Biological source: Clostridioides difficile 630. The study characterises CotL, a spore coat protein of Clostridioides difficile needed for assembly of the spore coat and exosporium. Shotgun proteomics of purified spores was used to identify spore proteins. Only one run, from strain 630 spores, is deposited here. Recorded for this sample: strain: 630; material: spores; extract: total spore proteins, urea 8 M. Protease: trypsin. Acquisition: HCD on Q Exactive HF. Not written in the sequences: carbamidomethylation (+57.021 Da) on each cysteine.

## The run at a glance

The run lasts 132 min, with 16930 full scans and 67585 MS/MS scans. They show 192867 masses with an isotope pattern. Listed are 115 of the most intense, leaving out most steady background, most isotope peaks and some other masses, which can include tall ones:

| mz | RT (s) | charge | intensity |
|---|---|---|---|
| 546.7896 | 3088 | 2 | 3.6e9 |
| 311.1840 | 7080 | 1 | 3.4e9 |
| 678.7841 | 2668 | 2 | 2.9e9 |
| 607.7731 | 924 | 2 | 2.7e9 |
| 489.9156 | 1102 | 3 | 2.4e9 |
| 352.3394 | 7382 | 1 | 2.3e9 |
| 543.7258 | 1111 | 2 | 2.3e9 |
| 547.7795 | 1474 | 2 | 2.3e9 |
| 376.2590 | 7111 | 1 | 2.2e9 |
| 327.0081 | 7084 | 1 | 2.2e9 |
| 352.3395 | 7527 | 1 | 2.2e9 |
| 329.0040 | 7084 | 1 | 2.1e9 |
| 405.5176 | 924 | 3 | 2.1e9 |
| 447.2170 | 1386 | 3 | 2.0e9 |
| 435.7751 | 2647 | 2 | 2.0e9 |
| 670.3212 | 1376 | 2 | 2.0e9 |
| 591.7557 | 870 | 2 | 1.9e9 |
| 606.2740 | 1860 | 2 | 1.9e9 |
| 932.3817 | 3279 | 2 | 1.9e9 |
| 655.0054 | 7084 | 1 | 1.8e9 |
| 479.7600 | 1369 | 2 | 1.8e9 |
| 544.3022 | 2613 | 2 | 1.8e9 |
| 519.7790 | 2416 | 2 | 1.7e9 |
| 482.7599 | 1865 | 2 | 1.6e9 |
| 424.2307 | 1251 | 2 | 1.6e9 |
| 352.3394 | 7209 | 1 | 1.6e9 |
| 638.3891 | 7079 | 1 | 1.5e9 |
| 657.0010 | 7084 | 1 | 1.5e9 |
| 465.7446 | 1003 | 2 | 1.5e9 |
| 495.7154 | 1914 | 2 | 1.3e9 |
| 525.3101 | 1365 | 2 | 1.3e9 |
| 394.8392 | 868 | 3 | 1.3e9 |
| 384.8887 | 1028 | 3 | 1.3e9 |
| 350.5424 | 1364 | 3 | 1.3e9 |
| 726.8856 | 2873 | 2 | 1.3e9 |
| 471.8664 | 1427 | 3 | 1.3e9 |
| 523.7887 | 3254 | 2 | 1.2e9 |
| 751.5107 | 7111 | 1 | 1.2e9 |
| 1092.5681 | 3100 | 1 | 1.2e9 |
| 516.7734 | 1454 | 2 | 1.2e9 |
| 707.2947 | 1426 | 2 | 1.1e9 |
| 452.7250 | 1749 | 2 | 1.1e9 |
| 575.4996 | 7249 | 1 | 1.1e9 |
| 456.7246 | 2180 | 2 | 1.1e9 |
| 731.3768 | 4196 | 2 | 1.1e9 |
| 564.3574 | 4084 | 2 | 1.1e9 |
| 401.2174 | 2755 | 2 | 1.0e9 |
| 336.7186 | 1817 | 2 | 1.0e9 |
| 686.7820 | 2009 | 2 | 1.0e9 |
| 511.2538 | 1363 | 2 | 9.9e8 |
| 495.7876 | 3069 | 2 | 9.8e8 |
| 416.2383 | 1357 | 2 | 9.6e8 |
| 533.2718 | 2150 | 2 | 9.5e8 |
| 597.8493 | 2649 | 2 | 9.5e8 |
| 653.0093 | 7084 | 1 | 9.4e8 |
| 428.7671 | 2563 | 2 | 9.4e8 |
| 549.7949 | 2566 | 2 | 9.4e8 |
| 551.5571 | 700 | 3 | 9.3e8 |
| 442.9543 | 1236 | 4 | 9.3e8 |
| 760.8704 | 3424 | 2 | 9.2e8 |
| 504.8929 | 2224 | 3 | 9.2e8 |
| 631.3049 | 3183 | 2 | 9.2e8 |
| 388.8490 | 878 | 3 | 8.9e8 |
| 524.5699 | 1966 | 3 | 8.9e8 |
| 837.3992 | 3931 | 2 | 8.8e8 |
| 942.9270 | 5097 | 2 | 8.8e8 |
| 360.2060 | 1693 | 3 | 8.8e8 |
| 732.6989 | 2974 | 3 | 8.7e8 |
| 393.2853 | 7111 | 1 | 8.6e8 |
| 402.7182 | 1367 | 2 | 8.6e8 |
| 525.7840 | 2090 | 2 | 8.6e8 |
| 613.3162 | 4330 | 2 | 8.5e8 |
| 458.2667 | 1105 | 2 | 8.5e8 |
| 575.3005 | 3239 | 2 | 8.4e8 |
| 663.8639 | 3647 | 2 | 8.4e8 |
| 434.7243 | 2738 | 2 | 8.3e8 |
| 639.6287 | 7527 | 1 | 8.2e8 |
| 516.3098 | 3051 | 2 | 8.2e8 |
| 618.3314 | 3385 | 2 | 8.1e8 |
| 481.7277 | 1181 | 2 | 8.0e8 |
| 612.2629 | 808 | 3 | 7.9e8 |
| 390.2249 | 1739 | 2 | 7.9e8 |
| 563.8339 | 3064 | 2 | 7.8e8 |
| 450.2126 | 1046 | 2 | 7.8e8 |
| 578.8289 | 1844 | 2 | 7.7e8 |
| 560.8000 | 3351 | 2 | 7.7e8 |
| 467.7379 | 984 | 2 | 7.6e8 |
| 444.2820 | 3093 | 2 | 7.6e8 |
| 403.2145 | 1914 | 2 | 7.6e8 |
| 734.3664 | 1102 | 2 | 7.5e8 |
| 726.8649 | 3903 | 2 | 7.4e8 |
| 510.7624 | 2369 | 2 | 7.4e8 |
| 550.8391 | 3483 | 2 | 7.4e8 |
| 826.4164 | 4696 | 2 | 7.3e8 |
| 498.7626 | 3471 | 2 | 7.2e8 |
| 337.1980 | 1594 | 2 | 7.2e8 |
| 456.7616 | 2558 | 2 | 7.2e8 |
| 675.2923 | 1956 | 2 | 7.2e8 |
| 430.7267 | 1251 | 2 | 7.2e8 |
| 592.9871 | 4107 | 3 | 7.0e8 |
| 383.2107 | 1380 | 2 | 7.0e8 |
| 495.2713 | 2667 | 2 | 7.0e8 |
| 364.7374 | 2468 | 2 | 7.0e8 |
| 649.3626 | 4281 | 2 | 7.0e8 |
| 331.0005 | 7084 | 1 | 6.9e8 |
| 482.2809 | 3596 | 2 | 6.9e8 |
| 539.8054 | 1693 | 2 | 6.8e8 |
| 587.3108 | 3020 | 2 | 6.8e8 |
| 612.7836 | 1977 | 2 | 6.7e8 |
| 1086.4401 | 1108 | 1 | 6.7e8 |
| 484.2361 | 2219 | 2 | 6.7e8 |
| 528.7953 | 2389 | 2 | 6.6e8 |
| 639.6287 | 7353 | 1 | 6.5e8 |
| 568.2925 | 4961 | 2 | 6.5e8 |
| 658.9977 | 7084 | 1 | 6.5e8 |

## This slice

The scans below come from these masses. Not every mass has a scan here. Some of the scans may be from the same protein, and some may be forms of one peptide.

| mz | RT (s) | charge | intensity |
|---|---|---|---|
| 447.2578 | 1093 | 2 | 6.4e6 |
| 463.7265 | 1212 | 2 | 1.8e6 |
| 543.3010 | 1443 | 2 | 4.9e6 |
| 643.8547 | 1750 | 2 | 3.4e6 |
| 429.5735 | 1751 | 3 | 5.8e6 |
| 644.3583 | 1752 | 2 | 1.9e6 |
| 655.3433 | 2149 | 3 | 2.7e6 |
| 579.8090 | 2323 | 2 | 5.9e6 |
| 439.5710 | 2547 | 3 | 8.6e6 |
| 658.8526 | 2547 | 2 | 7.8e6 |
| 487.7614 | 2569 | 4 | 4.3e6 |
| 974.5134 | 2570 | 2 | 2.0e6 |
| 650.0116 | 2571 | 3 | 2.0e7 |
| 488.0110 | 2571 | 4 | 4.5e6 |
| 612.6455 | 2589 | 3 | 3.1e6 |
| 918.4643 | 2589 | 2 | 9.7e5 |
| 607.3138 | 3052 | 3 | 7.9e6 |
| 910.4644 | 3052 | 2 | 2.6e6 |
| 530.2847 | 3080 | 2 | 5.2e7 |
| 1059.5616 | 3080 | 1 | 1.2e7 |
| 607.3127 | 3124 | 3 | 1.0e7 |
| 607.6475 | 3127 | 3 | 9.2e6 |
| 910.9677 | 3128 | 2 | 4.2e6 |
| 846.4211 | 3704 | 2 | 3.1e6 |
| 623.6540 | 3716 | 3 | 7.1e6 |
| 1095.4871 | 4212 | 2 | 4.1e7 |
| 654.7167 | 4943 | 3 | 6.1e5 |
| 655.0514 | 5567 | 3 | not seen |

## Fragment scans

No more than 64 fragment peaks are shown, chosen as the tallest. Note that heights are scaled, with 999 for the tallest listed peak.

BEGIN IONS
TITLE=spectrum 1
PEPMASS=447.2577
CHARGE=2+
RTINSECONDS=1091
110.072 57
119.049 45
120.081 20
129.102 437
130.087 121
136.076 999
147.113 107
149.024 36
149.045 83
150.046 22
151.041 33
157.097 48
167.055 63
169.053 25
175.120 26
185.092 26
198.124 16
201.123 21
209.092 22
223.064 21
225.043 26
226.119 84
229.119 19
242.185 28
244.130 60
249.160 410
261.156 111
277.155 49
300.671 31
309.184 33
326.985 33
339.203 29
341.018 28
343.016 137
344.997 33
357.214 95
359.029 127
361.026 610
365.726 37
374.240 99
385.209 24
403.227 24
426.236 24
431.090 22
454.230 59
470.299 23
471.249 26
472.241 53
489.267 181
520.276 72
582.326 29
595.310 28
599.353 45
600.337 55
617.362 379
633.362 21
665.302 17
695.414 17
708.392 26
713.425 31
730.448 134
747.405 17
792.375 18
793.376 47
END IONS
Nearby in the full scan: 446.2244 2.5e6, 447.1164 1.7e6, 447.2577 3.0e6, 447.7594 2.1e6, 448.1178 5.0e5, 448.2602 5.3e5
Peak annotations: 147.113 y1 +K, 261.156 y2 +N, 374.240 y3 +I, 489.267 y4 +D, 617.362 y5 +K, 309.184 y5^2, 730.448 y6 +L, 365.726 y6^2, 277.155 b2 +YL, 520.276 b4 +KD, 633.362 b5 +I, 747.405 b6 +N, 129.102 y1-18, 130.087 y1-17, 244.130 y2-17, 357.214 y3-17, 472.241 y4-17, 599.353 y5-18, 600.337 y5-17, 300.671 y5-17^2, 713.425 y6-17, 249.160 a2, 201.123 int(DI-28), 229.119 int(DI), 242.185 int(LK), 470.299 int(LKDI), 136.076 Imm-Y
Peptide: YLKDINK
Est. probability: 0.99
Source protein: Dihydrofolate synthase/folylpolyglutamate synthase (folC, Q17ZZ4)

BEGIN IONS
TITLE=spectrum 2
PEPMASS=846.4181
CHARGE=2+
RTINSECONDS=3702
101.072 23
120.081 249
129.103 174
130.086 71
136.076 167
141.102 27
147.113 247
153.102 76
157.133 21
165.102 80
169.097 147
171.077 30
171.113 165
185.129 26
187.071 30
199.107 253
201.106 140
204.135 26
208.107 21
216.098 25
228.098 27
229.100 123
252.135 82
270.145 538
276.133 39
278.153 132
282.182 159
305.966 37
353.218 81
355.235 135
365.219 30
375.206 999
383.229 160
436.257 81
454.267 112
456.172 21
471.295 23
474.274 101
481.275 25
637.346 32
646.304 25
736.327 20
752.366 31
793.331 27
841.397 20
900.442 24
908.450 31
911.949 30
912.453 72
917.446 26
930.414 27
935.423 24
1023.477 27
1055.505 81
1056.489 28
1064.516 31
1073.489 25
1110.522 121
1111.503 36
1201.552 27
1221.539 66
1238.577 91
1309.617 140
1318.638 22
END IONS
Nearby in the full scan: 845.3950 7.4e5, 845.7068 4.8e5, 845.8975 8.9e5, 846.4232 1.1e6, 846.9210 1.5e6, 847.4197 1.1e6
Peak annotations: 147.113 y1 +K, 278.153 y2 +M, 375.206 y3 +P, 474.274 y4 +V, 637.346 y5 +Y, 752.366 y6 +D, 908.450 y8 +GV, 1023.477 y9 +D, 1110.522 y10 +S, 1238.577 y11 +Q, 1309.617 y12 +A, 199.107 b2 +TP, 270.145 b3 +A, 383.229 b4 +L, 454.267 b5 +A, 841.397 b9, 1055.505 b11 +VD, 129.103 y1-18, 130.086 y1-17, 1221.539 y11-17, 646.304 y12-18^2, 252.135 b3-18, 365.219 b4-18, 436.257 b5-18, 1201.552 b12-17, 171.113 a2, 355.235 a4, 141.102 int(PA-28), 157.133 int(AL-28), 169.097 int(PA), 185.129 int(AL), 201.106 int(PM-28), 216.098 int(QS), 229.100 int(PM), 282.182 int(PAL), 353.218 int(PALA), 481.275 int(PALAQ), 101.072 Imm-Q, 136.076 Imm-Y
Peptide: TPALAQSDGVDYVPMK
Est. probability: 0.99
Source protein: CstA-like carbon starvation protein (CD630_23730, Q185P3)

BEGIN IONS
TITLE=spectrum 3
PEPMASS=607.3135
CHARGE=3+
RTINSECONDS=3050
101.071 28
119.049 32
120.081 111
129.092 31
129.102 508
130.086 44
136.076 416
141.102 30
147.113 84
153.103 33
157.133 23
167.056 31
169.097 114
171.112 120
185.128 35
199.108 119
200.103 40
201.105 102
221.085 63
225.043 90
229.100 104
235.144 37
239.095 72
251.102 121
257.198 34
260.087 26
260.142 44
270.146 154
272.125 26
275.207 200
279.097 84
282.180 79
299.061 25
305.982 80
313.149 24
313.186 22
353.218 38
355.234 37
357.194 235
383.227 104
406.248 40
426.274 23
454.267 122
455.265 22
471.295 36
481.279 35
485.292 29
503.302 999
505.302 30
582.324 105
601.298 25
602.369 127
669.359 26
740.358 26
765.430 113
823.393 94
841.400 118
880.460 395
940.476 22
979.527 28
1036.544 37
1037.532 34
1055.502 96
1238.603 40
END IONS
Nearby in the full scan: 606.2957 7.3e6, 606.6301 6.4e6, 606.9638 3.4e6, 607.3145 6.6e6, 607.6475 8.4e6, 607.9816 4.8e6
Relative to scan 2, the neutral mass is about 128.10 Da heavier. The peaks in common include scan 2's b2, b3, b4, b5, b9, b11 and y1. Shifted by that mass: that scan's y2 to 406.248 (y3 here), y3 to 503.302 (y4 here), y4 to 602.369 (y5 here), y5 to 765.430 (y6 here), y6 to 880.460 (y7 here).
Peak annotations: 147.113 y1 +K, 275.207 y2 +K, 406.248 y3 +M, 503.302 y4 +P, 602.369 y5 +V, 765.430 y6 +Y, 880.460 y7 +D, 979.527 y8 +V, 1036.544 y9 +G, 1238.603 y11 +SD, 199.108 b2 +TP, 270.146 b3 +A, 383.227 b4 +L, 454.267 b5 +A, 582.324 b6 +Q, 669.359 b7 +S, 841.400 b9 +DG, 940.476 b10 +V, 1055.502 b11 +D, 129.102 y1-18, 130.086 y1-17, 257.198 y2-18, 485.292 y4-18, 823.393 b9-18, 171.112 a2, 355.234 a4, 426.274 a5, 141.102 int(PA-28), 157.133 int(AL-28), 169.097 int(PA), 185.128 int(AL), 200.103 int(AQ), 201.105 int(PM-28), 229.100 int(PM), 251.102 int(DY-28), 260.087 int(SDG), 260.142 int(MK), 272.125 int(DGV), 279.097 int(DY), 282.180 int(PAL), 313.186 int(LAQ), 353.218 int(PALA), 357.194 int(PMK), 481.279 int(PALAQ), 101.071 Imm-Q, 136.076 Imm-Y
Peptide: TPALAQSDGVDYVPMKK
Est. probability: 0.99
Source protein: CstA-like carbon starvation protein (CD630_23730, Q185P3)

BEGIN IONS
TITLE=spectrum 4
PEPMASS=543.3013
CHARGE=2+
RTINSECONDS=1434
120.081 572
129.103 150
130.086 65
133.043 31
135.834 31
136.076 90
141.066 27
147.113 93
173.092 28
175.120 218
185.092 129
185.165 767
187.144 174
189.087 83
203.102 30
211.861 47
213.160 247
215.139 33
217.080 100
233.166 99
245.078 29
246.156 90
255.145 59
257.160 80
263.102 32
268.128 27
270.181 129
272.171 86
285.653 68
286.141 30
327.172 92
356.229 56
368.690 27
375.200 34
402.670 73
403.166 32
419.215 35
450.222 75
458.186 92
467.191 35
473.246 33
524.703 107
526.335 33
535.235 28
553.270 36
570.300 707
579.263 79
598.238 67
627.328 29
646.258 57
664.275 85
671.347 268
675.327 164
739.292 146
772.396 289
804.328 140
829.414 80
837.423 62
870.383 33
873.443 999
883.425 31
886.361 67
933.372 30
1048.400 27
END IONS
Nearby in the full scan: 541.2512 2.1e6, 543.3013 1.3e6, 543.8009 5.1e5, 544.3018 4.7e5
Peak annotations: 175.120 y1 +R, 272.171 y2 +P, 473.246 y4 +SN, 570.300 y5 +P, 285.653 y5^2, 671.347 y6 +T, 772.396 y7 +T, 873.443 y8 +T, 213.160 b2 +VI, 255.145 y2-17, 553.270 y5-17, 327.172 y6-18^2, 185.165 a2, 185.092 int(PS), 187.144 int(IT-28), 203.102 int(TT), 215.139 int(IT), 268.128 int(TPS-18), 286.141 int(TPS)
Peptide: VITTTPSNPR
Est. probability: 0.99
Source protein: Dihydrofolate synthase/folylpolyglutamate synthase (folC, Q17ZZ4)

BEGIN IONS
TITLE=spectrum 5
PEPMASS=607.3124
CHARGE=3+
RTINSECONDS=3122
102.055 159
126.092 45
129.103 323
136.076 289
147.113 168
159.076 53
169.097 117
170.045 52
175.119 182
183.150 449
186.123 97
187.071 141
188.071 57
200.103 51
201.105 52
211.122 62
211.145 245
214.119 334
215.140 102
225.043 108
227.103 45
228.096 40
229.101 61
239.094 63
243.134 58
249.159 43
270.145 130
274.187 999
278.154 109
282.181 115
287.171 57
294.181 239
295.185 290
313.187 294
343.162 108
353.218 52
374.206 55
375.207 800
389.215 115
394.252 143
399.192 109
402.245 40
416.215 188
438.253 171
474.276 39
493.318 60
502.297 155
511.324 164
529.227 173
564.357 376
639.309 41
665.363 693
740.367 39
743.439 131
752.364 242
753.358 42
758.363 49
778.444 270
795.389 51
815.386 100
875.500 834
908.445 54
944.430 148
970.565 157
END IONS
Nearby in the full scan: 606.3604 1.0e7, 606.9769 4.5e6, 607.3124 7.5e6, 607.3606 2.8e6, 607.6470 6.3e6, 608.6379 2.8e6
Compared with scan 2, the neutral mass is about 128.09 Da heavier. The peaks in common include that scan's y1, y2, y3, y4 and y6. Shifted by that mass: scan 2's b4 to 511.324 (b5 here).
Peak annotations: 147.113 y1 +K, 278.154 y2 +M, 375.207 y3 +P, 474.276 y4 +V, 752.364 y6 +DY, 511.324 b5, 129.103 y1-18, 493.318 b5-18, 564.357 b6-18, 270.145 int(TPA), 282.181 int(PAL), 313.187 int(LAQ), 353.218 int(PALA), 136.076 Imm-Y
Peptide: KTPALAQSDGVDYVPMK
Est. probability: 0.90
Source protein: CstA-like carbon starvation protein (CD630_23730, Q185P3)

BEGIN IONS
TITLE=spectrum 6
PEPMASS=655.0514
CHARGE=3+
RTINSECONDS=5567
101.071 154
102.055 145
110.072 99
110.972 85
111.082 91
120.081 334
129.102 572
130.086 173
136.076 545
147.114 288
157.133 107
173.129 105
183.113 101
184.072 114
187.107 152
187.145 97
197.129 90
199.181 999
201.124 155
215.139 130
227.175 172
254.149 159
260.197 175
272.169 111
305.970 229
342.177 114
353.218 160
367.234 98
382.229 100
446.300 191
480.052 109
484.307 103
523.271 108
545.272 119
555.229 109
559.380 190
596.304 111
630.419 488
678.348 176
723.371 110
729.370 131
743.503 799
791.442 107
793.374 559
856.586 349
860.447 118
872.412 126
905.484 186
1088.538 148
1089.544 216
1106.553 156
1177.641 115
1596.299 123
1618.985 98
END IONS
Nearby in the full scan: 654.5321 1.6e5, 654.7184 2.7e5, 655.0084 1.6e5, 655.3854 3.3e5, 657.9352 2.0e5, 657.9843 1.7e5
Peak annotations: 147.114 y1 +K, 260.197 y2 +I, 446.300 y4 +SV, 559.380 y5 +I, 630.419 y6 +A, 743.503 y7 +L, 856.586 y8 +I, 227.175 b2 +LI, 791.442 b7, 905.484 b8 +N, 1106.553 b10 +NS, 129.102 y1-18, 130.086 y1-17, 215.139 y4-17^2, 1088.538 b10-18, 1089.544 b10-17, 545.272 b10-17^2, 199.181 a2, 173.129 int(SI-28), 183.113 int(SI-18), 187.107 int(SV), 201.124 int(SI), 342.177 int(INN), 101.071 Imm-Q, 102.055 Imm-E, 110.072 Imm-H
Peptide: LIGEHQINNSILAISVIK selected as M+1
Est. probability: 0.99
Source protein: Dihydrofolate synthase/folylpolyglutamate synthase (folC, Q17ZZ4)

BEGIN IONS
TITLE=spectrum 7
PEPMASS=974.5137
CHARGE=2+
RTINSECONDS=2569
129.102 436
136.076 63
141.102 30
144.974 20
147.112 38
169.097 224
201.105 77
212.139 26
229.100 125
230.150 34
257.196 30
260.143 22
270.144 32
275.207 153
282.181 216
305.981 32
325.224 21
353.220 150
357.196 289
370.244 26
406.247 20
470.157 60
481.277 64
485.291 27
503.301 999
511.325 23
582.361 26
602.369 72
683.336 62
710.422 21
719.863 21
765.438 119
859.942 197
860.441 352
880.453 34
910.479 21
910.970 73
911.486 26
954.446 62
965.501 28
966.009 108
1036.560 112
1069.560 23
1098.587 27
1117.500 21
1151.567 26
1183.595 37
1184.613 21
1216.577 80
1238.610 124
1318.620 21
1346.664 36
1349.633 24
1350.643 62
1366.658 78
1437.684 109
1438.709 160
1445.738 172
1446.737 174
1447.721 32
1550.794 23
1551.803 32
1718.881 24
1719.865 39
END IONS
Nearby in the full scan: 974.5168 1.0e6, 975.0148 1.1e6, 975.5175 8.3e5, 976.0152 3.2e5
Compared with scan 3, the neutral mass is about 128.09 Da heavier. The peaks in common include that scan's y2, y3, y4, y5, y6, y7, y9 and y11. Moved by the same mass: that scan's b4 to 511.325 (b5 here), b5 to 582.361 (b6 here), b6 to 710.422 (b7 here), b11 to 1183.595 (b12 here).
Peak annotations: 147.112 y1 +K, 275.207 y2 +K, 406.247 y3 +M, 503.301 y4 +P, 602.369 y5 +V, 765.438 y6 +Y, 880.453 y7 +D, 1036.560 y9 +GV, 1151.567 y10 +D, 1238.610 y11 +S, 1366.658 y12 +Q, 1437.684 y13 +A, 1550.794 y14 +L, 1718.881 y16 +PA, 859.942 y16^2, 910.479 y17^2 +T, 230.150 b2 +KT, 511.325 b5 +PAL, 582.361 b6 +A, 710.422 b7 +Q, 1183.595 b12, 1346.664 b13 +Y, 1445.738 b14 +V, 129.102 y1-18, 257.196 y2-18, 485.291 y4-18, 1349.633 y12-17, 212.139 b2-18, 965.501 prec-18^2, 966.009 prec-17^2, 141.102 int(PA-28), 169.097 int(PA), 201.105 int(PM-28), 229.100 int(PM), 260.143 int(MK), 270.144 int(TPA), 282.181 int(PAL), 353.220 int(PALA), 357.196 int(PMK), 481.277 int(PALAQ), 136.076 Imm-Y, 860.441 y16^2 isotope, 1446.737 b14 isotope, 1551.803 y14 isotope
Peptide: KTPALAQSDGVDYVPMKK
Est. probability: 0.99
Source protein: CstA-like carbon starvation protein (CD630_23730, Q185P3)

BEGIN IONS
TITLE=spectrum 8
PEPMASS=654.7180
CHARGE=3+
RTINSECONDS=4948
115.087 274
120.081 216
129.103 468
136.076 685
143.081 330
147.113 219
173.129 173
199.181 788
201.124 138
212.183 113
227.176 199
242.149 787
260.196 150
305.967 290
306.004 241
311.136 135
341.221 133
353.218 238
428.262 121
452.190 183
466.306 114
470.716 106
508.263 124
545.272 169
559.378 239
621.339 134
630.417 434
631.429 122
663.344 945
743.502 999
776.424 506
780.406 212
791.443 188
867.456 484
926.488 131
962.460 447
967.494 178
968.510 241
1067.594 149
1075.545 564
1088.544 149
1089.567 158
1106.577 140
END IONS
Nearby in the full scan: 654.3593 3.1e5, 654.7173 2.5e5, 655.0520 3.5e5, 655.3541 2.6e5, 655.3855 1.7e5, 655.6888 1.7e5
Peak annotations: 147.113 y1 +K, 260.196 y2 +I, 559.378 y5 +ISV, 630.417 y6 +A, 743.502 y7 +L, 227.176 b2 +LI, 791.443 b7, 129.103 y1-18, 1088.544 b10-18, 545.272 b10-17^2, 199.181 a2, 452.190 int(GEHQ)
Peptide: LIGEHQINNSILAISVIK
Est. probability: 0.90
Source protein: Dihydrofolate synthase/folylpolyglutamate synthase (folC, Q17ZZ4)

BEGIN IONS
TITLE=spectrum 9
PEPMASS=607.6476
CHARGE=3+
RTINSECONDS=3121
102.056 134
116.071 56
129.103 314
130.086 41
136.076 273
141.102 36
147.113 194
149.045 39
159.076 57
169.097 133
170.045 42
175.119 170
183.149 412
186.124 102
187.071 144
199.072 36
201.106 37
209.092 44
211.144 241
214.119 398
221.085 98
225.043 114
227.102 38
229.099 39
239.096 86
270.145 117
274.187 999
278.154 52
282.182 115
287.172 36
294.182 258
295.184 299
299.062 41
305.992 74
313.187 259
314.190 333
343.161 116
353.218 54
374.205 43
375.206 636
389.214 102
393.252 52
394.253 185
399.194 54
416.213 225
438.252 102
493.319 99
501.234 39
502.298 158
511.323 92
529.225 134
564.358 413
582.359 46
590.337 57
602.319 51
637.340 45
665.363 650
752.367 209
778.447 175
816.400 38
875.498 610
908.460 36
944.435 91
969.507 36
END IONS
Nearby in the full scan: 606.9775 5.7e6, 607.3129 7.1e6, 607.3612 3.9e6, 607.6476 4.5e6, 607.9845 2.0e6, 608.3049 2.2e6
Peak annotations: 147.113 y1 +K, 278.154 y2 +M, 375.206 y3 +P, 637.340 y5 +YV, 752.367 y6 +D, 908.460 y8 +GV, 511.323 b5, 582.359 b6 +A, 969.507 b10, 129.103 y1-18, 130.086 y1-17, 493.319 b5-18, 564.358 b6-18, 270.145 int(TPA), 282.182 int(PAL), 313.187 int(LAQ), 353.218 int(PALA), 136.076 Imm-Y
Peptide: KTPALAQSDGVDYVPMK selected as M+1
Est. probability: 0.99
Source protein: CstA-like carbon starvation protein (CD630_23730, Q185P3)

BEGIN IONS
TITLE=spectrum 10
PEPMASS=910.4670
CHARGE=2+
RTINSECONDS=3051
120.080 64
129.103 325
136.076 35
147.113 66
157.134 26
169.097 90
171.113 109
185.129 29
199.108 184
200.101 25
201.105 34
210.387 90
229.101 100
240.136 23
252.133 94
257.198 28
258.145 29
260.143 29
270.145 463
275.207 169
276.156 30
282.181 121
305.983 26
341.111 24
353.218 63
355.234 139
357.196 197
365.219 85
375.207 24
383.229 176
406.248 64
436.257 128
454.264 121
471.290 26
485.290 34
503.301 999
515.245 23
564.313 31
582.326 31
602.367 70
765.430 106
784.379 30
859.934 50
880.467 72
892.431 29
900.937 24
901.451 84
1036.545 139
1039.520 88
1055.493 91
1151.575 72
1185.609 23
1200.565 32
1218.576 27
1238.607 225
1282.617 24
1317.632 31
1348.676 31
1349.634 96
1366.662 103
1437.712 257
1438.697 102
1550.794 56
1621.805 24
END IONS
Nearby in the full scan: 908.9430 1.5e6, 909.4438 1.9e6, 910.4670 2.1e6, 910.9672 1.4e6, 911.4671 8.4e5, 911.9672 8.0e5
The same neutral mass as scan 3, in a different charge state and at about the same time. Shared peaks include that scan's y2, y3, y4, y5, y6, y7, y9 and y11.
Peak annotations: 147.113 y1 +K, 275.207 y2 +K, 406.248 y3 +M, 503.301 y4 +P, 602.367 y5 +V, 765.430 y6 +Y, 880.467 y7 +D, 1036.545 y9 +GV, 1151.575 y10 +D, 1238.607 y11 +S, 1366.662 y12 +Q, 1437.712 y13 +A, 1550.794 y14 +L, 1621.805 y15 +A, 859.934 y16^2 +P, 199.108 b2 +TP, 270.145 b3 +A, 383.229 b4 +L, 454.264 b5 +A, 582.326 b6 +Q, 784.379 b8 +SD, 1055.493 b11 +GVD, 1218.576 b12 +Y, 1317.632 b13 +V, 129.103 y1-18, 257.198 y2-18, 485.290 y4-18, 1348.676 y12-18, 1349.634 y12-17, 252.133 b3-18, 365.219 b4-18, 436.257 b5-18, 564.313 b6-18, 1200.565 b12-18, 171.113 a2, 355.234 a4, 901.451 prec-18^2, 157.134 int(AL-28), 169.097 int(PA), 185.129 int(AL), 200.101 int(AQ), 201.105 int(PM-28), 229.101 int(PM), 260.143 int(MK), 282.181 int(PAL), 353.218 int(PALA), 357.196 int(PMK), 136.076 Imm-Y
Peptide: TPALAQSDGVDYVPMKK
Est. probability: 0.99
Source protein: CstA-like carbon starvation protein (CD630_23730, Q185P3)

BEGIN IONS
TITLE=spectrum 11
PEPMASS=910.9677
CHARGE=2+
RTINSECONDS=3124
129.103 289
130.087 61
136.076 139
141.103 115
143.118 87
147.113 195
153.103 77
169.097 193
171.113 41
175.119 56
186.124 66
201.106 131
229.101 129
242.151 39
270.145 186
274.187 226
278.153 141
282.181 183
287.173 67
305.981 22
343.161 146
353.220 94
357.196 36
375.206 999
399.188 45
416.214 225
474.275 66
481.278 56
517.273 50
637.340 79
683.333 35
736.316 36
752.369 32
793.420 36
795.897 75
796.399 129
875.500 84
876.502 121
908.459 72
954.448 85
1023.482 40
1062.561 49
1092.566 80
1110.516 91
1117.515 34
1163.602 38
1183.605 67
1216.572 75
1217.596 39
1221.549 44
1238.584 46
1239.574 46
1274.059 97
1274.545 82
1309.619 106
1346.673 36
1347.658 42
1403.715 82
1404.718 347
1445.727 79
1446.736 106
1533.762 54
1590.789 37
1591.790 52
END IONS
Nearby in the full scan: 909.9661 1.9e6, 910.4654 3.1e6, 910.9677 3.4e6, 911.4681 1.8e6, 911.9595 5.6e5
Peak annotations: 147.113 y1 +K, 278.153 y2 +M, 375.206 y3 +P, 474.275 y4 +V, 637.340 y5 +Y, 752.369 y6 +D, 908.459 y8 +GV, 1023.482 y9 +D, 1110.516 y10 +S, 1238.584 y11 +Q, 1309.619 y12 +A, 1590.789 y15 +PAL, 795.897 y15^2, 1183.605 b12, 1346.673 b13 +Y, 1445.727 b14 +V, 129.103 y1-18, 130.087 y1-17, 357.196 y3-18, 1221.549 y11-17, 270.145 int(TPA), 282.181 int(PAL), 353.220 int(PALA), 481.278 int(PALAQ), 136.076 Imm-Y, 796.399 y15^2 isotope, 1446.736 b14 isotope, 1591.790 y15 isotope
Peptide: KTPALAQSDGVDYVPMK selected as M+1
Est. probability: 0.99
Source protein: CstA-like carbon starvation protein (CD630_23730, Q185P3)

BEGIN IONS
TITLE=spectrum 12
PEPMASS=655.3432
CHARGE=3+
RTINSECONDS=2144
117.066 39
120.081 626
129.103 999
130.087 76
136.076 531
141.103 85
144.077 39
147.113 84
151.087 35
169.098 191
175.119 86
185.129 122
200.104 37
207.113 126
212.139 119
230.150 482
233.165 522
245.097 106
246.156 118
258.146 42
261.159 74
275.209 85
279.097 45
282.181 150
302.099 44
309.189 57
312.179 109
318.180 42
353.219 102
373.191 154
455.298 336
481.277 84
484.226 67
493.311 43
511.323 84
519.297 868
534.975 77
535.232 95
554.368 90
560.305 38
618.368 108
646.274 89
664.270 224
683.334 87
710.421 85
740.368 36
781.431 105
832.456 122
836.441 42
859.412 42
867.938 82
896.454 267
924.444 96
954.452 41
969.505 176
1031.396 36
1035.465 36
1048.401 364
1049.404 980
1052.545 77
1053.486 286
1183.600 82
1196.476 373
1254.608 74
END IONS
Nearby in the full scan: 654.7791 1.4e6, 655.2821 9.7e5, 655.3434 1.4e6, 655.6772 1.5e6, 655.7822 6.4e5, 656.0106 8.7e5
Relative to scan 7, the neutral mass is about 15.99 Da heavier. The peaks in common include that scan's b2, b5, b7, b12, y1 and y2. Moved by the same mass: scan 7's y4 to 519.297, y5 to 618.368, y6 to 781.431, y7 to 896.454, y9 to 1052.545.
Peak annotations: 147.113 y1 +K, 275.209 y2 +K, 519.297 y4 +PM(+15.99), 618.368 y5 +V, 781.431 y6 +Y, 896.454 y7 +D, 1052.545 y9 +GV, 1254.608 y11 +SD, 867.938 y16^2, 230.150 b2 +KT, 511.323 b5 +PAL, 710.421 b7 +AQ, 969.505 b10 +SDG, 1183.600 b12 +VD, 129.103 y1-18, 130.087 y1-17, 455.298 y4-64, 554.368 y5-64, 832.456 y7-64, 212.139 b2-18, 309.189 b3-18, 493.311 b5-18, 282.181 int(PAL), 353.219 int(PALA), 373.191 int(PM(+15.99)K), 481.277 int(PALAQ), 136.076 Imm-Y
Peptide: KTPALAQSDGVDYVPM(+15.99)KK
Est. probability: 0.99
Source protein: CstA-like carbon starvation protein (CD630_23730, Q185P3)

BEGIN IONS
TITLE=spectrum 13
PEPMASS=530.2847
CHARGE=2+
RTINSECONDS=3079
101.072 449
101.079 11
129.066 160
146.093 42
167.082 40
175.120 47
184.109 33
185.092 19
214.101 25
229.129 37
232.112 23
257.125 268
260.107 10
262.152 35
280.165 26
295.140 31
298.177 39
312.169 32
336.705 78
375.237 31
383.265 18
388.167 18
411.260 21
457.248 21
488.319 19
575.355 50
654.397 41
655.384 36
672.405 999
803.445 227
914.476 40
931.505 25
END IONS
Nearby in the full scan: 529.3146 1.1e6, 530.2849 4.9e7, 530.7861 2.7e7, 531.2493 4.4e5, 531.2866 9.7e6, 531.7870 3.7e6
Peak annotations: 175.120 y1 +R, 262.152 y2 +S, 375.237 y3 +I, 488.319 y4 +L, 575.355 y5 +S, 672.405 y6 +P, 336.705 y6^2, 803.445 y7 +M, 931.505 y8 +Q, 129.066 b2 +GA, 257.125 b3 +Q, 388.167 b4 +M, 654.397 y6-18, 655.384 y6-17, 914.476 y8-17, 457.248 y8-18^2, 101.072 a2, 229.129 a3, 167.082 int(PS-18), 185.092 int(PS), 232.112 int(QM-28), 260.107 int(QM), 280.165 int(PSL-18), 298.177 int(PSL), 411.260 int(PSLI)
Peptide: GAQMPSLISR
Est. probability: 0.99
Source protein: CstA-like carbon starvation protein (CD630_23730, Q185P3)

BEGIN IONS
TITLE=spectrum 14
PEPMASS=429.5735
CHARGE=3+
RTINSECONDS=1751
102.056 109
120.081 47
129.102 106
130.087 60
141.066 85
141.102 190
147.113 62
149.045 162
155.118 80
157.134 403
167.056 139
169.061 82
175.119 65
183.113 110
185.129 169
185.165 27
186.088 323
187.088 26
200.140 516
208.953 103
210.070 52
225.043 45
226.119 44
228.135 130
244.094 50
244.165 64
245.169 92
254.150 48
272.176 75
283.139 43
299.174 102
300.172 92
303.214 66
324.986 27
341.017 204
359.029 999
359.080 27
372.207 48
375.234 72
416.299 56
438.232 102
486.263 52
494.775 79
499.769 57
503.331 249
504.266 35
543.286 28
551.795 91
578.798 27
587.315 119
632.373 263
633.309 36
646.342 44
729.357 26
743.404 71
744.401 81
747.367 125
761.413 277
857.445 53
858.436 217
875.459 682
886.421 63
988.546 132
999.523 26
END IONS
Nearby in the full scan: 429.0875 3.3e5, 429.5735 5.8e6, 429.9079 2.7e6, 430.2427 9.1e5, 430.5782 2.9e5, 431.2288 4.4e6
Peak annotations: 147.113 y1 +K, 303.214 y2 +R, 416.299 y3 +I, 503.331 y4 +S, 632.373 y5 +E, 761.413 y6 +E, 875.459 y7 +N, 438.232 y7^2, 988.546 y8 +I, 494.775 y8^2, 551.795 y9^2 +N, 587.315 y10^2 +A, 185.129 b2 +LA, 299.174 b3 +N, 129.102 y1-18, 130.087 y1-17, 200.140 y3-17^2, 743.404 y6-18, 372.207 y6-18^2, 857.445 y7-18, 858.436 y7-17, 486.263 y8-17^2, 543.286 y9-17^2, 578.798 y10-17^2, 157.134 a2, 186.088 int(AN), 228.135 int(NI), 244.094 int(NE), 102.056 Imm-E
Peptide: LANINEESIRK
Est. probability: 0.99
Source protein: Dihydrofolate synthase/folylpolyglutamate synthase (folC, Q17ZZ4)

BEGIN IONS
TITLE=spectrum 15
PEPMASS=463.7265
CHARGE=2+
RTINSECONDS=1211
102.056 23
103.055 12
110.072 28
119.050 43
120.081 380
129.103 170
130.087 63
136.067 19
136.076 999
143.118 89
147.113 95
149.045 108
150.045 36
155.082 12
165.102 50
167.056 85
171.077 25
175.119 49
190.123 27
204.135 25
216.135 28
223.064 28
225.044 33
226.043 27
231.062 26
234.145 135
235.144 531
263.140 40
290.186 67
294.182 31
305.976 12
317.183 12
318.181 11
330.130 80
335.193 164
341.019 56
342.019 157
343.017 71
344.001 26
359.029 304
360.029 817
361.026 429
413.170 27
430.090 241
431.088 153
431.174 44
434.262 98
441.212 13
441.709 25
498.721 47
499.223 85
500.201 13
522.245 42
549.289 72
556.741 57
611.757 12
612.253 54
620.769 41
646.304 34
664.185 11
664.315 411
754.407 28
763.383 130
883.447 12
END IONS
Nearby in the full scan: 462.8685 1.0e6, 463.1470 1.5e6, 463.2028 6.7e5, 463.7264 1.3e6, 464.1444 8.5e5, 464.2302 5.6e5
Peak annotations: 147.113 y1 +K, 234.145 y2 +S, 335.193 y3 +T, 434.262 y4 +V, 549.289 y5 +D, 664.315 y6 +D, 763.383 y7 +V, 263.140 b2 +YV, 129.103 y1-18, 130.087 y1-17, 216.135 y2-18, 317.183 y3-18, 646.304 y6-18, 235.144 a2, 330.130 int(VDD), 136.076 Imm-Y
Peptide: YVDDVTSK
Est. probability: 0.99
Source protein: Dihydrofolate synthase/folylpolyglutamate synthase (folC, Q17ZZ4)

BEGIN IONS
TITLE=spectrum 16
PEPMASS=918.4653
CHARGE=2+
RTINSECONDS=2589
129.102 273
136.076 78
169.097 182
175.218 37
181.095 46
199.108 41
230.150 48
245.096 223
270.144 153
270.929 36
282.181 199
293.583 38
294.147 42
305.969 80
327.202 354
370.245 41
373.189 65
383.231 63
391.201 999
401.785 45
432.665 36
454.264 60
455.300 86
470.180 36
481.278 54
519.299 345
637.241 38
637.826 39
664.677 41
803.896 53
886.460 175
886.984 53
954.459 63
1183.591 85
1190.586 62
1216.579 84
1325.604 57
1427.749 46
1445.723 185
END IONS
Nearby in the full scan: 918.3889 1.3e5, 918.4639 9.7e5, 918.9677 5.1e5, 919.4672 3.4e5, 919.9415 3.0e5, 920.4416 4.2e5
Compared with scan 12, this peptide measures about 128.09 Da lighter. Recurring here: scan 12's b2 and b12. Moved by the same mass, divided by the ion's charge: that scan's y4 to 391.201 (y3 here), y16^2 to 803.896 (y15^2 here).
Peak annotations: 294.147 y2 +M(+15.99)K, 391.201 y3 +P, 1325.604 y12, 803.896 y15^2 +PAL, 230.150 b2 +KT, 327.202 b3 +P, 1183.591 b12, 1445.723 b14 +YV, 129.102 y1-18, 373.189 y3-18, 886.460 prec-64^2, 169.097 int(PA), 181.095 int(TP-18), 199.108 int(TP), 245.096 int(PM(+15.99)), 270.144 int(TPA), 282.181 int(PAL), 383.231 int(TPAL), 481.278 int(PALAQ), 136.076 Imm-Y
Peptide: KTPALAQSDGVDYVPM(+15.99)K
Est. probability: 0.90
Source protein: CstA-like carbon starvation protein (CD630_23730, Q185P3)

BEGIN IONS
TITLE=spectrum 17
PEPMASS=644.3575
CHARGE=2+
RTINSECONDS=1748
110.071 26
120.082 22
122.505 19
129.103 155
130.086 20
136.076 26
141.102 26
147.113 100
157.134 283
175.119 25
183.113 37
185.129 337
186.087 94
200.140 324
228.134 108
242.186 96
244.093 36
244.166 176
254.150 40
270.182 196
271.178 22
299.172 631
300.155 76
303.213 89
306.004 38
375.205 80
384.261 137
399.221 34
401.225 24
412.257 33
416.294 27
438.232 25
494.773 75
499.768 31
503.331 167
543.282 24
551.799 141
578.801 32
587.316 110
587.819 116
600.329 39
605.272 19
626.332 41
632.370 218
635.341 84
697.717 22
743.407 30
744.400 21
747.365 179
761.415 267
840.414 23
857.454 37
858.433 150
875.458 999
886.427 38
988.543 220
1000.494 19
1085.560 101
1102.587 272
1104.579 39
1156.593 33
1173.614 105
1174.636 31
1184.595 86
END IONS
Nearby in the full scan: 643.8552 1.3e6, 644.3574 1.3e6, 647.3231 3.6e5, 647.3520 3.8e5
Peak annotations: 147.113 y1 +K, 303.213 y2 +R, 416.294 y3 +I, 503.331 y4 +S, 632.370 y5 +E, 761.415 y6 +E, 875.458 y7 +N, 438.232 y7^2, 988.543 y8 +I, 494.773 y8^2, 1102.587 y9 +N, 551.799 y9^2, 1173.614 y10 +A, 587.316 y10^2, 185.129 b2 +LA, 299.172 b3 +N, 412.257 b4 +I, 129.103 y1-18, 130.086 y1-17, 743.407 y6-18, 857.454 y7-18, 858.433 y7-17, 1085.560 y9-17, 543.282 y9-17^2, 1156.593 y10-17, 578.801 y10-17^2, 157.134 a2, 271.178 a3, 384.261 a4, 635.341 prec-17^2, 186.087 int(AN), 200.140 int(NI-28), 228.134 int(NI), 244.093 int(NE), 587.819 y10^2 isotope
Peptide: LANINEESIRK selected as M+1
Est. probability: 0.99
Source protein: Dihydrofolate synthase/folylpolyglutamate synthase (folC, Q17ZZ4)

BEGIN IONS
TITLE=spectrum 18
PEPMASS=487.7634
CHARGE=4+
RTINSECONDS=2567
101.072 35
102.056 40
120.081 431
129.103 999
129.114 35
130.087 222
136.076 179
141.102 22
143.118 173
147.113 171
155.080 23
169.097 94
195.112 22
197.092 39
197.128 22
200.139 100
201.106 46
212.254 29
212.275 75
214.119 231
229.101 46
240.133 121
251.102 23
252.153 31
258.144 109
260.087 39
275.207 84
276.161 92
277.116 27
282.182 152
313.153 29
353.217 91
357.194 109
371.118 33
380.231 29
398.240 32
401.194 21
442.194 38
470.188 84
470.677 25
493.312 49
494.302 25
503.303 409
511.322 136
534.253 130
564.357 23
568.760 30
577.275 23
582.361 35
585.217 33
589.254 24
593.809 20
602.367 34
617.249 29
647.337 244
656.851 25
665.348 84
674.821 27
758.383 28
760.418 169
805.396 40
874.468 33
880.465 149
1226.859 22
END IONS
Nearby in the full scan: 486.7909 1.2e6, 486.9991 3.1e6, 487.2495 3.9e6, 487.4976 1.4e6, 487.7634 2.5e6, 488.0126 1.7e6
The same neutral mass as scan 7, in a different charge state and at about the same time. Shared peaks include that scan's b5, b6, y1, y2, y4, y5 and y7.
Peak annotations: 147.113 y1 +K, 275.207 y2 +K, 503.303 y4 +PM, 252.153 y4^2, 602.367 y5 +V, 880.465 y7 +DY, 398.240 b4, 511.322 b5 +L, 582.361 b6 +A, 129.103 y1-18, 130.087 y1-17, 195.112 y3-17^2, 674.821 y12-18^2, 380.231 b4-18, 493.312 b5-18, 494.302 b5-17, 564.357 b6-18, 260.087 int(SDG), 282.182 int(PAL), 353.217 int(PALA), 357.194 int(PMK), 101.072 Imm-Q, 136.076 Imm-Y
Peptide: KTPALAQSDGVDYVPMKK
Est. probability: 0.90
Source protein: CstA-like carbon starvation protein (CD630_23730, Q185P3)

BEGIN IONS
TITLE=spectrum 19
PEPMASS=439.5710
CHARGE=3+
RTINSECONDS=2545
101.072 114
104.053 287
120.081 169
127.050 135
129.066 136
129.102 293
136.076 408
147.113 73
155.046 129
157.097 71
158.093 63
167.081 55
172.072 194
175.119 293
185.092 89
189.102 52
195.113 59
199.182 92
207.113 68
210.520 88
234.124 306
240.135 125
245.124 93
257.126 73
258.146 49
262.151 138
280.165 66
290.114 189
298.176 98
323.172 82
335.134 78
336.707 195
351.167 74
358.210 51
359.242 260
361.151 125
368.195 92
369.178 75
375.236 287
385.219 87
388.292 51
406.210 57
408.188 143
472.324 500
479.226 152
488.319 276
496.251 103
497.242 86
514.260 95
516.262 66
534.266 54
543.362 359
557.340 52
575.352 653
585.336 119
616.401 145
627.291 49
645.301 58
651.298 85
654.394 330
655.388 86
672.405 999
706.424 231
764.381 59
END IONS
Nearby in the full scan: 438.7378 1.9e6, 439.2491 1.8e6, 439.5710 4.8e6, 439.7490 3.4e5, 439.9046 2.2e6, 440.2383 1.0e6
Against scan 13, the neutral mass is about 257.14 Da heavier. Recurring here: scan 13's y1, y2, y3, y4, y5, y6 and y6^2. Shifted by that mass: that scan's b3 to 514.260 (b5 here), b4 to 645.301 (b6 here).
Peak annotations: 175.119 y1 +R, 262.151 y2 +S, 375.236 y3 +I, 488.319 y4 +L, 575.352 y5 +S, 672.405 y6 +P, 336.707 y6^2, 258.146 b2 +EK, 514.260 b5 +GAQ, 645.301 b6 +M, 158.093 y1-17, 245.124 y2-17, 358.210 y3-17, 557.340 y5-18, 654.394 y6-18, 240.135 b2-18, 368.195 b4-18, 369.178 b4-17, 185.092 b4-17^2, 496.251 b5-18, 627.291 b6-18, 129.066 int(GA), 257.126 int(GAQ), 280.165 int(PSL-18), 298.176 int(PSL), 385.219 int(KGAQ), 101.072 Imm-Q, 104.053 Imm-M
Peptide: EKGAQMPSLISR
Est. probability: 0.99
Source protein: CstA-like carbon starvation protein (CD630_23730, Q185P3)

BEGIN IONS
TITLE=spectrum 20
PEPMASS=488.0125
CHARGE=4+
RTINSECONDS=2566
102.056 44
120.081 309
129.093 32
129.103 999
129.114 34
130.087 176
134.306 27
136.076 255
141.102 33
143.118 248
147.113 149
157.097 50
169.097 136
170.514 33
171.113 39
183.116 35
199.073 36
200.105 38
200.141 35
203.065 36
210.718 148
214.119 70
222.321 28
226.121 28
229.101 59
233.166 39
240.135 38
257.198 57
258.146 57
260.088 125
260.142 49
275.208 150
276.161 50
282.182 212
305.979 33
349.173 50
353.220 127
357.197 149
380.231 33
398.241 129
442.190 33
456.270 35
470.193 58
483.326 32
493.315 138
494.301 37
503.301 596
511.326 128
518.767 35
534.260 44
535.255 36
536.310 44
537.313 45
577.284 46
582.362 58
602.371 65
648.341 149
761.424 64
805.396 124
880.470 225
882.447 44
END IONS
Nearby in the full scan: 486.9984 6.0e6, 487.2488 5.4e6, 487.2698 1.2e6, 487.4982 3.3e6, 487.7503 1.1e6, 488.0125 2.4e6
Peak annotations: 147.113 y1 +K, 275.208 y2 +K, 503.301 y4 +PM, 602.371 y5 +V, 880.470 y7 +DY, 398.241 b4, 511.326 b5 +L, 582.362 b6 +A, 129.103 y1-18, 130.087 y1-17, 257.198 y2-18, 380.231 b4-18, 493.315 b5-18, 494.301 b5-17, 260.088 int(SDG), 282.182 int(PAL), 353.220 int(PALA), 357.197 int(PMK), 136.076 Imm-Y
Peptide: KTPALAQSDGVDYVPMKK selected as M+1
Est. probability: 0.90
Source protein: CstA-like carbon starvation protein (CD630_23730, Q185P3)

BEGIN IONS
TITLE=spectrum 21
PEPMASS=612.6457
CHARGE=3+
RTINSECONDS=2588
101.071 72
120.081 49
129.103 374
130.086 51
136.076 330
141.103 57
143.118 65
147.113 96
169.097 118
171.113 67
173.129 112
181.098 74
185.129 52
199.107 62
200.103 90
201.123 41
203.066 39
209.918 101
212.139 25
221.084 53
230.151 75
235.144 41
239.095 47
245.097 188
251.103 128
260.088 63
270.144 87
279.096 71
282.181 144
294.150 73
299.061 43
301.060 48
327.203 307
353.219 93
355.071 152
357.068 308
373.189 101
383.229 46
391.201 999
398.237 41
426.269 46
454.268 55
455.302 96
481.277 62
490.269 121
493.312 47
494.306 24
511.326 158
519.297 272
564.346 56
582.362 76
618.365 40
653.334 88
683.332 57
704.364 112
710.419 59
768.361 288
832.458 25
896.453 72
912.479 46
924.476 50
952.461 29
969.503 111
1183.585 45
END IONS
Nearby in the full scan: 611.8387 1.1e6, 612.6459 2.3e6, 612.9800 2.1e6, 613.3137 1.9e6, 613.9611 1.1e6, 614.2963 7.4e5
The same neutral mass as scan 16, at another charge and at about the same time. Shared peaks include that scan's b2, b3, b12, y2 and y3.
Peak annotations: 147.113 y1 +K, 294.150 y2 +M(+15.99), 391.201 y3 +P, 490.269 y4 +V, 653.334 y5 +Y, 768.361 y6 +D, 230.151 b2 +KT, 327.203 b3 +P, 398.237 b4 +A, 511.326 b5 +L, 582.362 b6 +A, 710.419 b7 +Q, 912.479 b9 +SD, 969.503 b10 +G, 1183.585 b12 +VD, 129.103 y1-18, 130.086 y1-17, 373.189 y3-18, 426.269 y4-64, 704.364 y6-64, 212.139 b2-18, 493.312 b5-18, 564.346 b6-18, 141.103 int(PA-28), 169.097 int(PA), 171.113 int(TP-28), 181.098 int(TP-18), 185.129 int(AL), 199.107 int(TP), 200.103 int(AQ), 203.066 int(SD), 245.097 int(PM(+15.99)), 251.103 int(DY-28), 260.088 int(SDG), 270.144 int(TPA), 279.096 int(DY), 282.181 int(PAL), 353.219 int(PALA), 383.229 int(TPAL), 481.277 int(PALAQ), 101.071 Imm-Q, 136.076 Imm-Y
Peptide: KTPALAQSDGVDYVPM(+15.99)K
Est. probability: 0.99
Source protein: CstA-like carbon starvation protein (CD630_23730, Q185P3)

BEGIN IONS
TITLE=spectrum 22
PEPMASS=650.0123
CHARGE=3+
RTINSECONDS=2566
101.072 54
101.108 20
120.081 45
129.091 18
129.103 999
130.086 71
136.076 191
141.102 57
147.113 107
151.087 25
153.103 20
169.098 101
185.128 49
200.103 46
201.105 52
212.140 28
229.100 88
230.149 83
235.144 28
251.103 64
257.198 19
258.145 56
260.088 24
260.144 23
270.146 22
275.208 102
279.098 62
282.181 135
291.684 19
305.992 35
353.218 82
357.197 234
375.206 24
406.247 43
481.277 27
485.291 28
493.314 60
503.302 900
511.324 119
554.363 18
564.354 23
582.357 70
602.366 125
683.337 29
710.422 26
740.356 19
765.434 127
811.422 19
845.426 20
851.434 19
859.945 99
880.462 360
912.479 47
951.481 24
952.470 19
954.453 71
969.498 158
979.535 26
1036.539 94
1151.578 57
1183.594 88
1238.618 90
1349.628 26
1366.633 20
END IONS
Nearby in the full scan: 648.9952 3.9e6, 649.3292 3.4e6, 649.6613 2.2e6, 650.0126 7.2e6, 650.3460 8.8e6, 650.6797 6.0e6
The same neutral mass as scan 7, at another charge and at about the same time. Recurring here: scan 7's y4, y5, y6, y7, y9, y10, y11 and y16^2.
Peak annotations: 147.113 y1 +K, 275.208 y2 +K, 406.247 y3 +M, 503.302 y4 +P, 602.366 y5 +V, 765.434 y6 +Y, 880.462 y7 +D, 979.535 y8 +V, 1036.539 y9 +G, 1151.578 y10 +D, 1238.618 y11 +S, 811.422 y15^2, 859.945 y16^2 +P, 230.149 b2 +KT, 511.324 b5 +PAL, 582.357 b6 +A, 291.684 b6^2, 710.422 b7 +Q, 912.479 b9 +SD, 969.498 b10 +G, 1183.594 b12 +VD, 129.103 y1-18, 130.086 y1-17, 257.198 y2-18, 485.291 y4-18, 1349.628 y12-17, 851.434 y16-17^2, 212.140 b2-18, 493.314 b5-18, 564.354 b6-18, 951.481 b10-18, 952.470 b10-17, 101.108 a1, 554.363 a6, 141.102 int(PA-28), 169.098 int(PA), 185.128 int(AL), 200.103 int(AQ), 201.105 int(PM-28), 229.100 int(PM), 251.103 int(DY-28), 260.088 int(SDG), 260.144 int(MK), 270.146 int(TPA), 279.098 int(DY), 282.181 int(PAL), 353.218 int(PALA), 357.197 int(PMK), 481.277 int(PALAQ), 101.072 Imm-Q, 136.076 Imm-Y
Peptide: KTPALAQSDGVDYVPMKK
Est. probability: 0.99
Source protein: CstA-like carbon starvation protein (CD630_23730, Q185P3)

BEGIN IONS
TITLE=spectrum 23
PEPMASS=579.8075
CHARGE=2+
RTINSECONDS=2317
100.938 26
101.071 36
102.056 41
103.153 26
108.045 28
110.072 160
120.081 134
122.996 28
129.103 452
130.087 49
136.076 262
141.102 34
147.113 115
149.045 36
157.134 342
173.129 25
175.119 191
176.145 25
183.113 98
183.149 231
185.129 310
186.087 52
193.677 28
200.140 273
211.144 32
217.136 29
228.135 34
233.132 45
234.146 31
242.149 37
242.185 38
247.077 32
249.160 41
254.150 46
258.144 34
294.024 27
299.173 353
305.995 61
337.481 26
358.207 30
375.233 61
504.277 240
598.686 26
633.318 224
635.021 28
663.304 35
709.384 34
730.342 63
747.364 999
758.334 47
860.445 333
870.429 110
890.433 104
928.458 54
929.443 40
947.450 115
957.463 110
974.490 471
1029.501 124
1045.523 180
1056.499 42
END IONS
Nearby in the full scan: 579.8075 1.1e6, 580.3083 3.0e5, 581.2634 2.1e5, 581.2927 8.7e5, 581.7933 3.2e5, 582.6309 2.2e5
Relative to scan 14, this peptide measures about 128.10 Da lighter. The peaks in common include scan 14's b2 and b3. Shifted by that mass: that scan's y2 to 175.119 (y1 here), y4 to 375.233 (y3 here), y5 to 504.277 (y4 here), y6 to 633.318 (y5 here), y7 to 747.364 (y6 here).
Peak annotations: 175.119 y1 +R, 375.233 y3 +SI, 504.277 y4 +E, 633.318 y5 +E, 747.364 y6 +N, 860.445 y7 +I, 974.490 y8 +N, 1045.523 y9 +A, 185.129 b2 +LA, 299.173 b3 +N, 358.207 y3-17, 730.342 y6-17, 957.463 y8-17, 157.134 a2, 186.087 int(AN), 200.140 int(NI-28), 228.135 int(NI), 102.056 Imm-E
Peptide: LANINEESIR
Est. probability: 0.99
Source protein: Dihydrofolate synthase/folylpolyglutamate synthase (folC, Q17ZZ4)

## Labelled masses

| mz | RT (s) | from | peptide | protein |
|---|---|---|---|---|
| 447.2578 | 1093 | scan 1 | YLKDINK | folC |
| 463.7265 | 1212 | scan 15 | YVDDVTSK | folC |
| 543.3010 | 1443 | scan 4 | VITTTPSNPR | folC |
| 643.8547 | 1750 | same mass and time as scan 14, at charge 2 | LANINEESIRK | folC |
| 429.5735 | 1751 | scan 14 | LANINEESIRK | folC |
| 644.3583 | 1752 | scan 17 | LANINEESIRK selected as M+1 | folC |
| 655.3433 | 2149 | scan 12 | KTPALAQSDGVDYVPM(+15.99)KK | CstA-like carbon starvation protein (Q185P3) |
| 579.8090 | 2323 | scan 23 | LANINEESIR | folC |
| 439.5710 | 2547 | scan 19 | EKGAQMPSLISR | CstA-like carbon starvation protein (Q185P3) |
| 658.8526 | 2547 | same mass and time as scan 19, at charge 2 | EKGAQMPSLISR | CstA-like carbon starvation protein (Q185P3) |
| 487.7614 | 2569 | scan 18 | KTPALAQSDGVDYVPMKK | CstA-like carbon starvation protein (Q185P3) |
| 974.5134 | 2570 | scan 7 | KTPALAQSDGVDYVPMKK | CstA-like carbon starvation protein (Q185P3) |
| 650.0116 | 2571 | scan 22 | KTPALAQSDGVDYVPMKK | CstA-like carbon starvation protein (Q185P3) |
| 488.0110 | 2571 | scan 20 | KTPALAQSDGVDYVPMKK selected as M+1 | CstA-like carbon starvation protein (Q185P3) |
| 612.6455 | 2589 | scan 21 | KTPALAQSDGVDYVPM(+15.99)K | CstA-like carbon starvation protein (Q185P3) |
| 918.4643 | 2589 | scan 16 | KTPALAQSDGVDYVPM(+15.99)K | CstA-like carbon starvation protein (Q185P3) |
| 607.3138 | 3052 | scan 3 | TPALAQSDGVDYVPMKK | CstA-like carbon starvation protein (Q185P3) |
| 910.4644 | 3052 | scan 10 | TPALAQSDGVDYVPMKK | CstA-like carbon starvation protein (Q185P3) |
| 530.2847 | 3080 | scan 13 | GAQMPSLISR | CstA-like carbon starvation protein (Q185P3) |
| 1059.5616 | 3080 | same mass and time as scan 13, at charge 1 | GAQMPSLISR | CstA-like carbon starvation protein (Q185P3) |
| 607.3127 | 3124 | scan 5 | KTPALAQSDGVDYVPMK | CstA-like carbon starvation protein (Q185P3) |
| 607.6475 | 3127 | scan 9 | KTPALAQSDGVDYVPMK selected as M+1 | CstA-like carbon starvation protein (Q185P3) |
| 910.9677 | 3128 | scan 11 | KTPALAQSDGVDYVPMK selected as M+1 | CstA-like carbon starvation protein (Q185P3) |
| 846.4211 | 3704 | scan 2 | TPALAQSDGVDYVPMK | CstA-like carbon starvation protein (Q185P3) |
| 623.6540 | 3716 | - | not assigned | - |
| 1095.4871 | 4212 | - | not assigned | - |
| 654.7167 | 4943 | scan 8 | LIGEHQINNSILAISVIK | folC |
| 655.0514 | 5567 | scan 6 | LIGEHQINNSILAISVIK selected as M+1 | folC |

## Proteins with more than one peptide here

- Scans 1, 4, 6, 8, 14, 15, 17 and 23: 6 peptides of Dihydrofolate synthase/folylpolyglutamate synthase (folC, Q17ZZ4). These scans cover residues 255-290, 363-372 and 386-393 of its 432 residues.
- Scans 2, 3, 5, 7, 9, 10, 11, 12, 13, 16, 18, 19, 20, 21 and 22: 6 peptides of CstA-like carbon starvation protein (CD630_23730, Q185P3). These scans cover residues 32-49 and 105-116 of its 485 residues.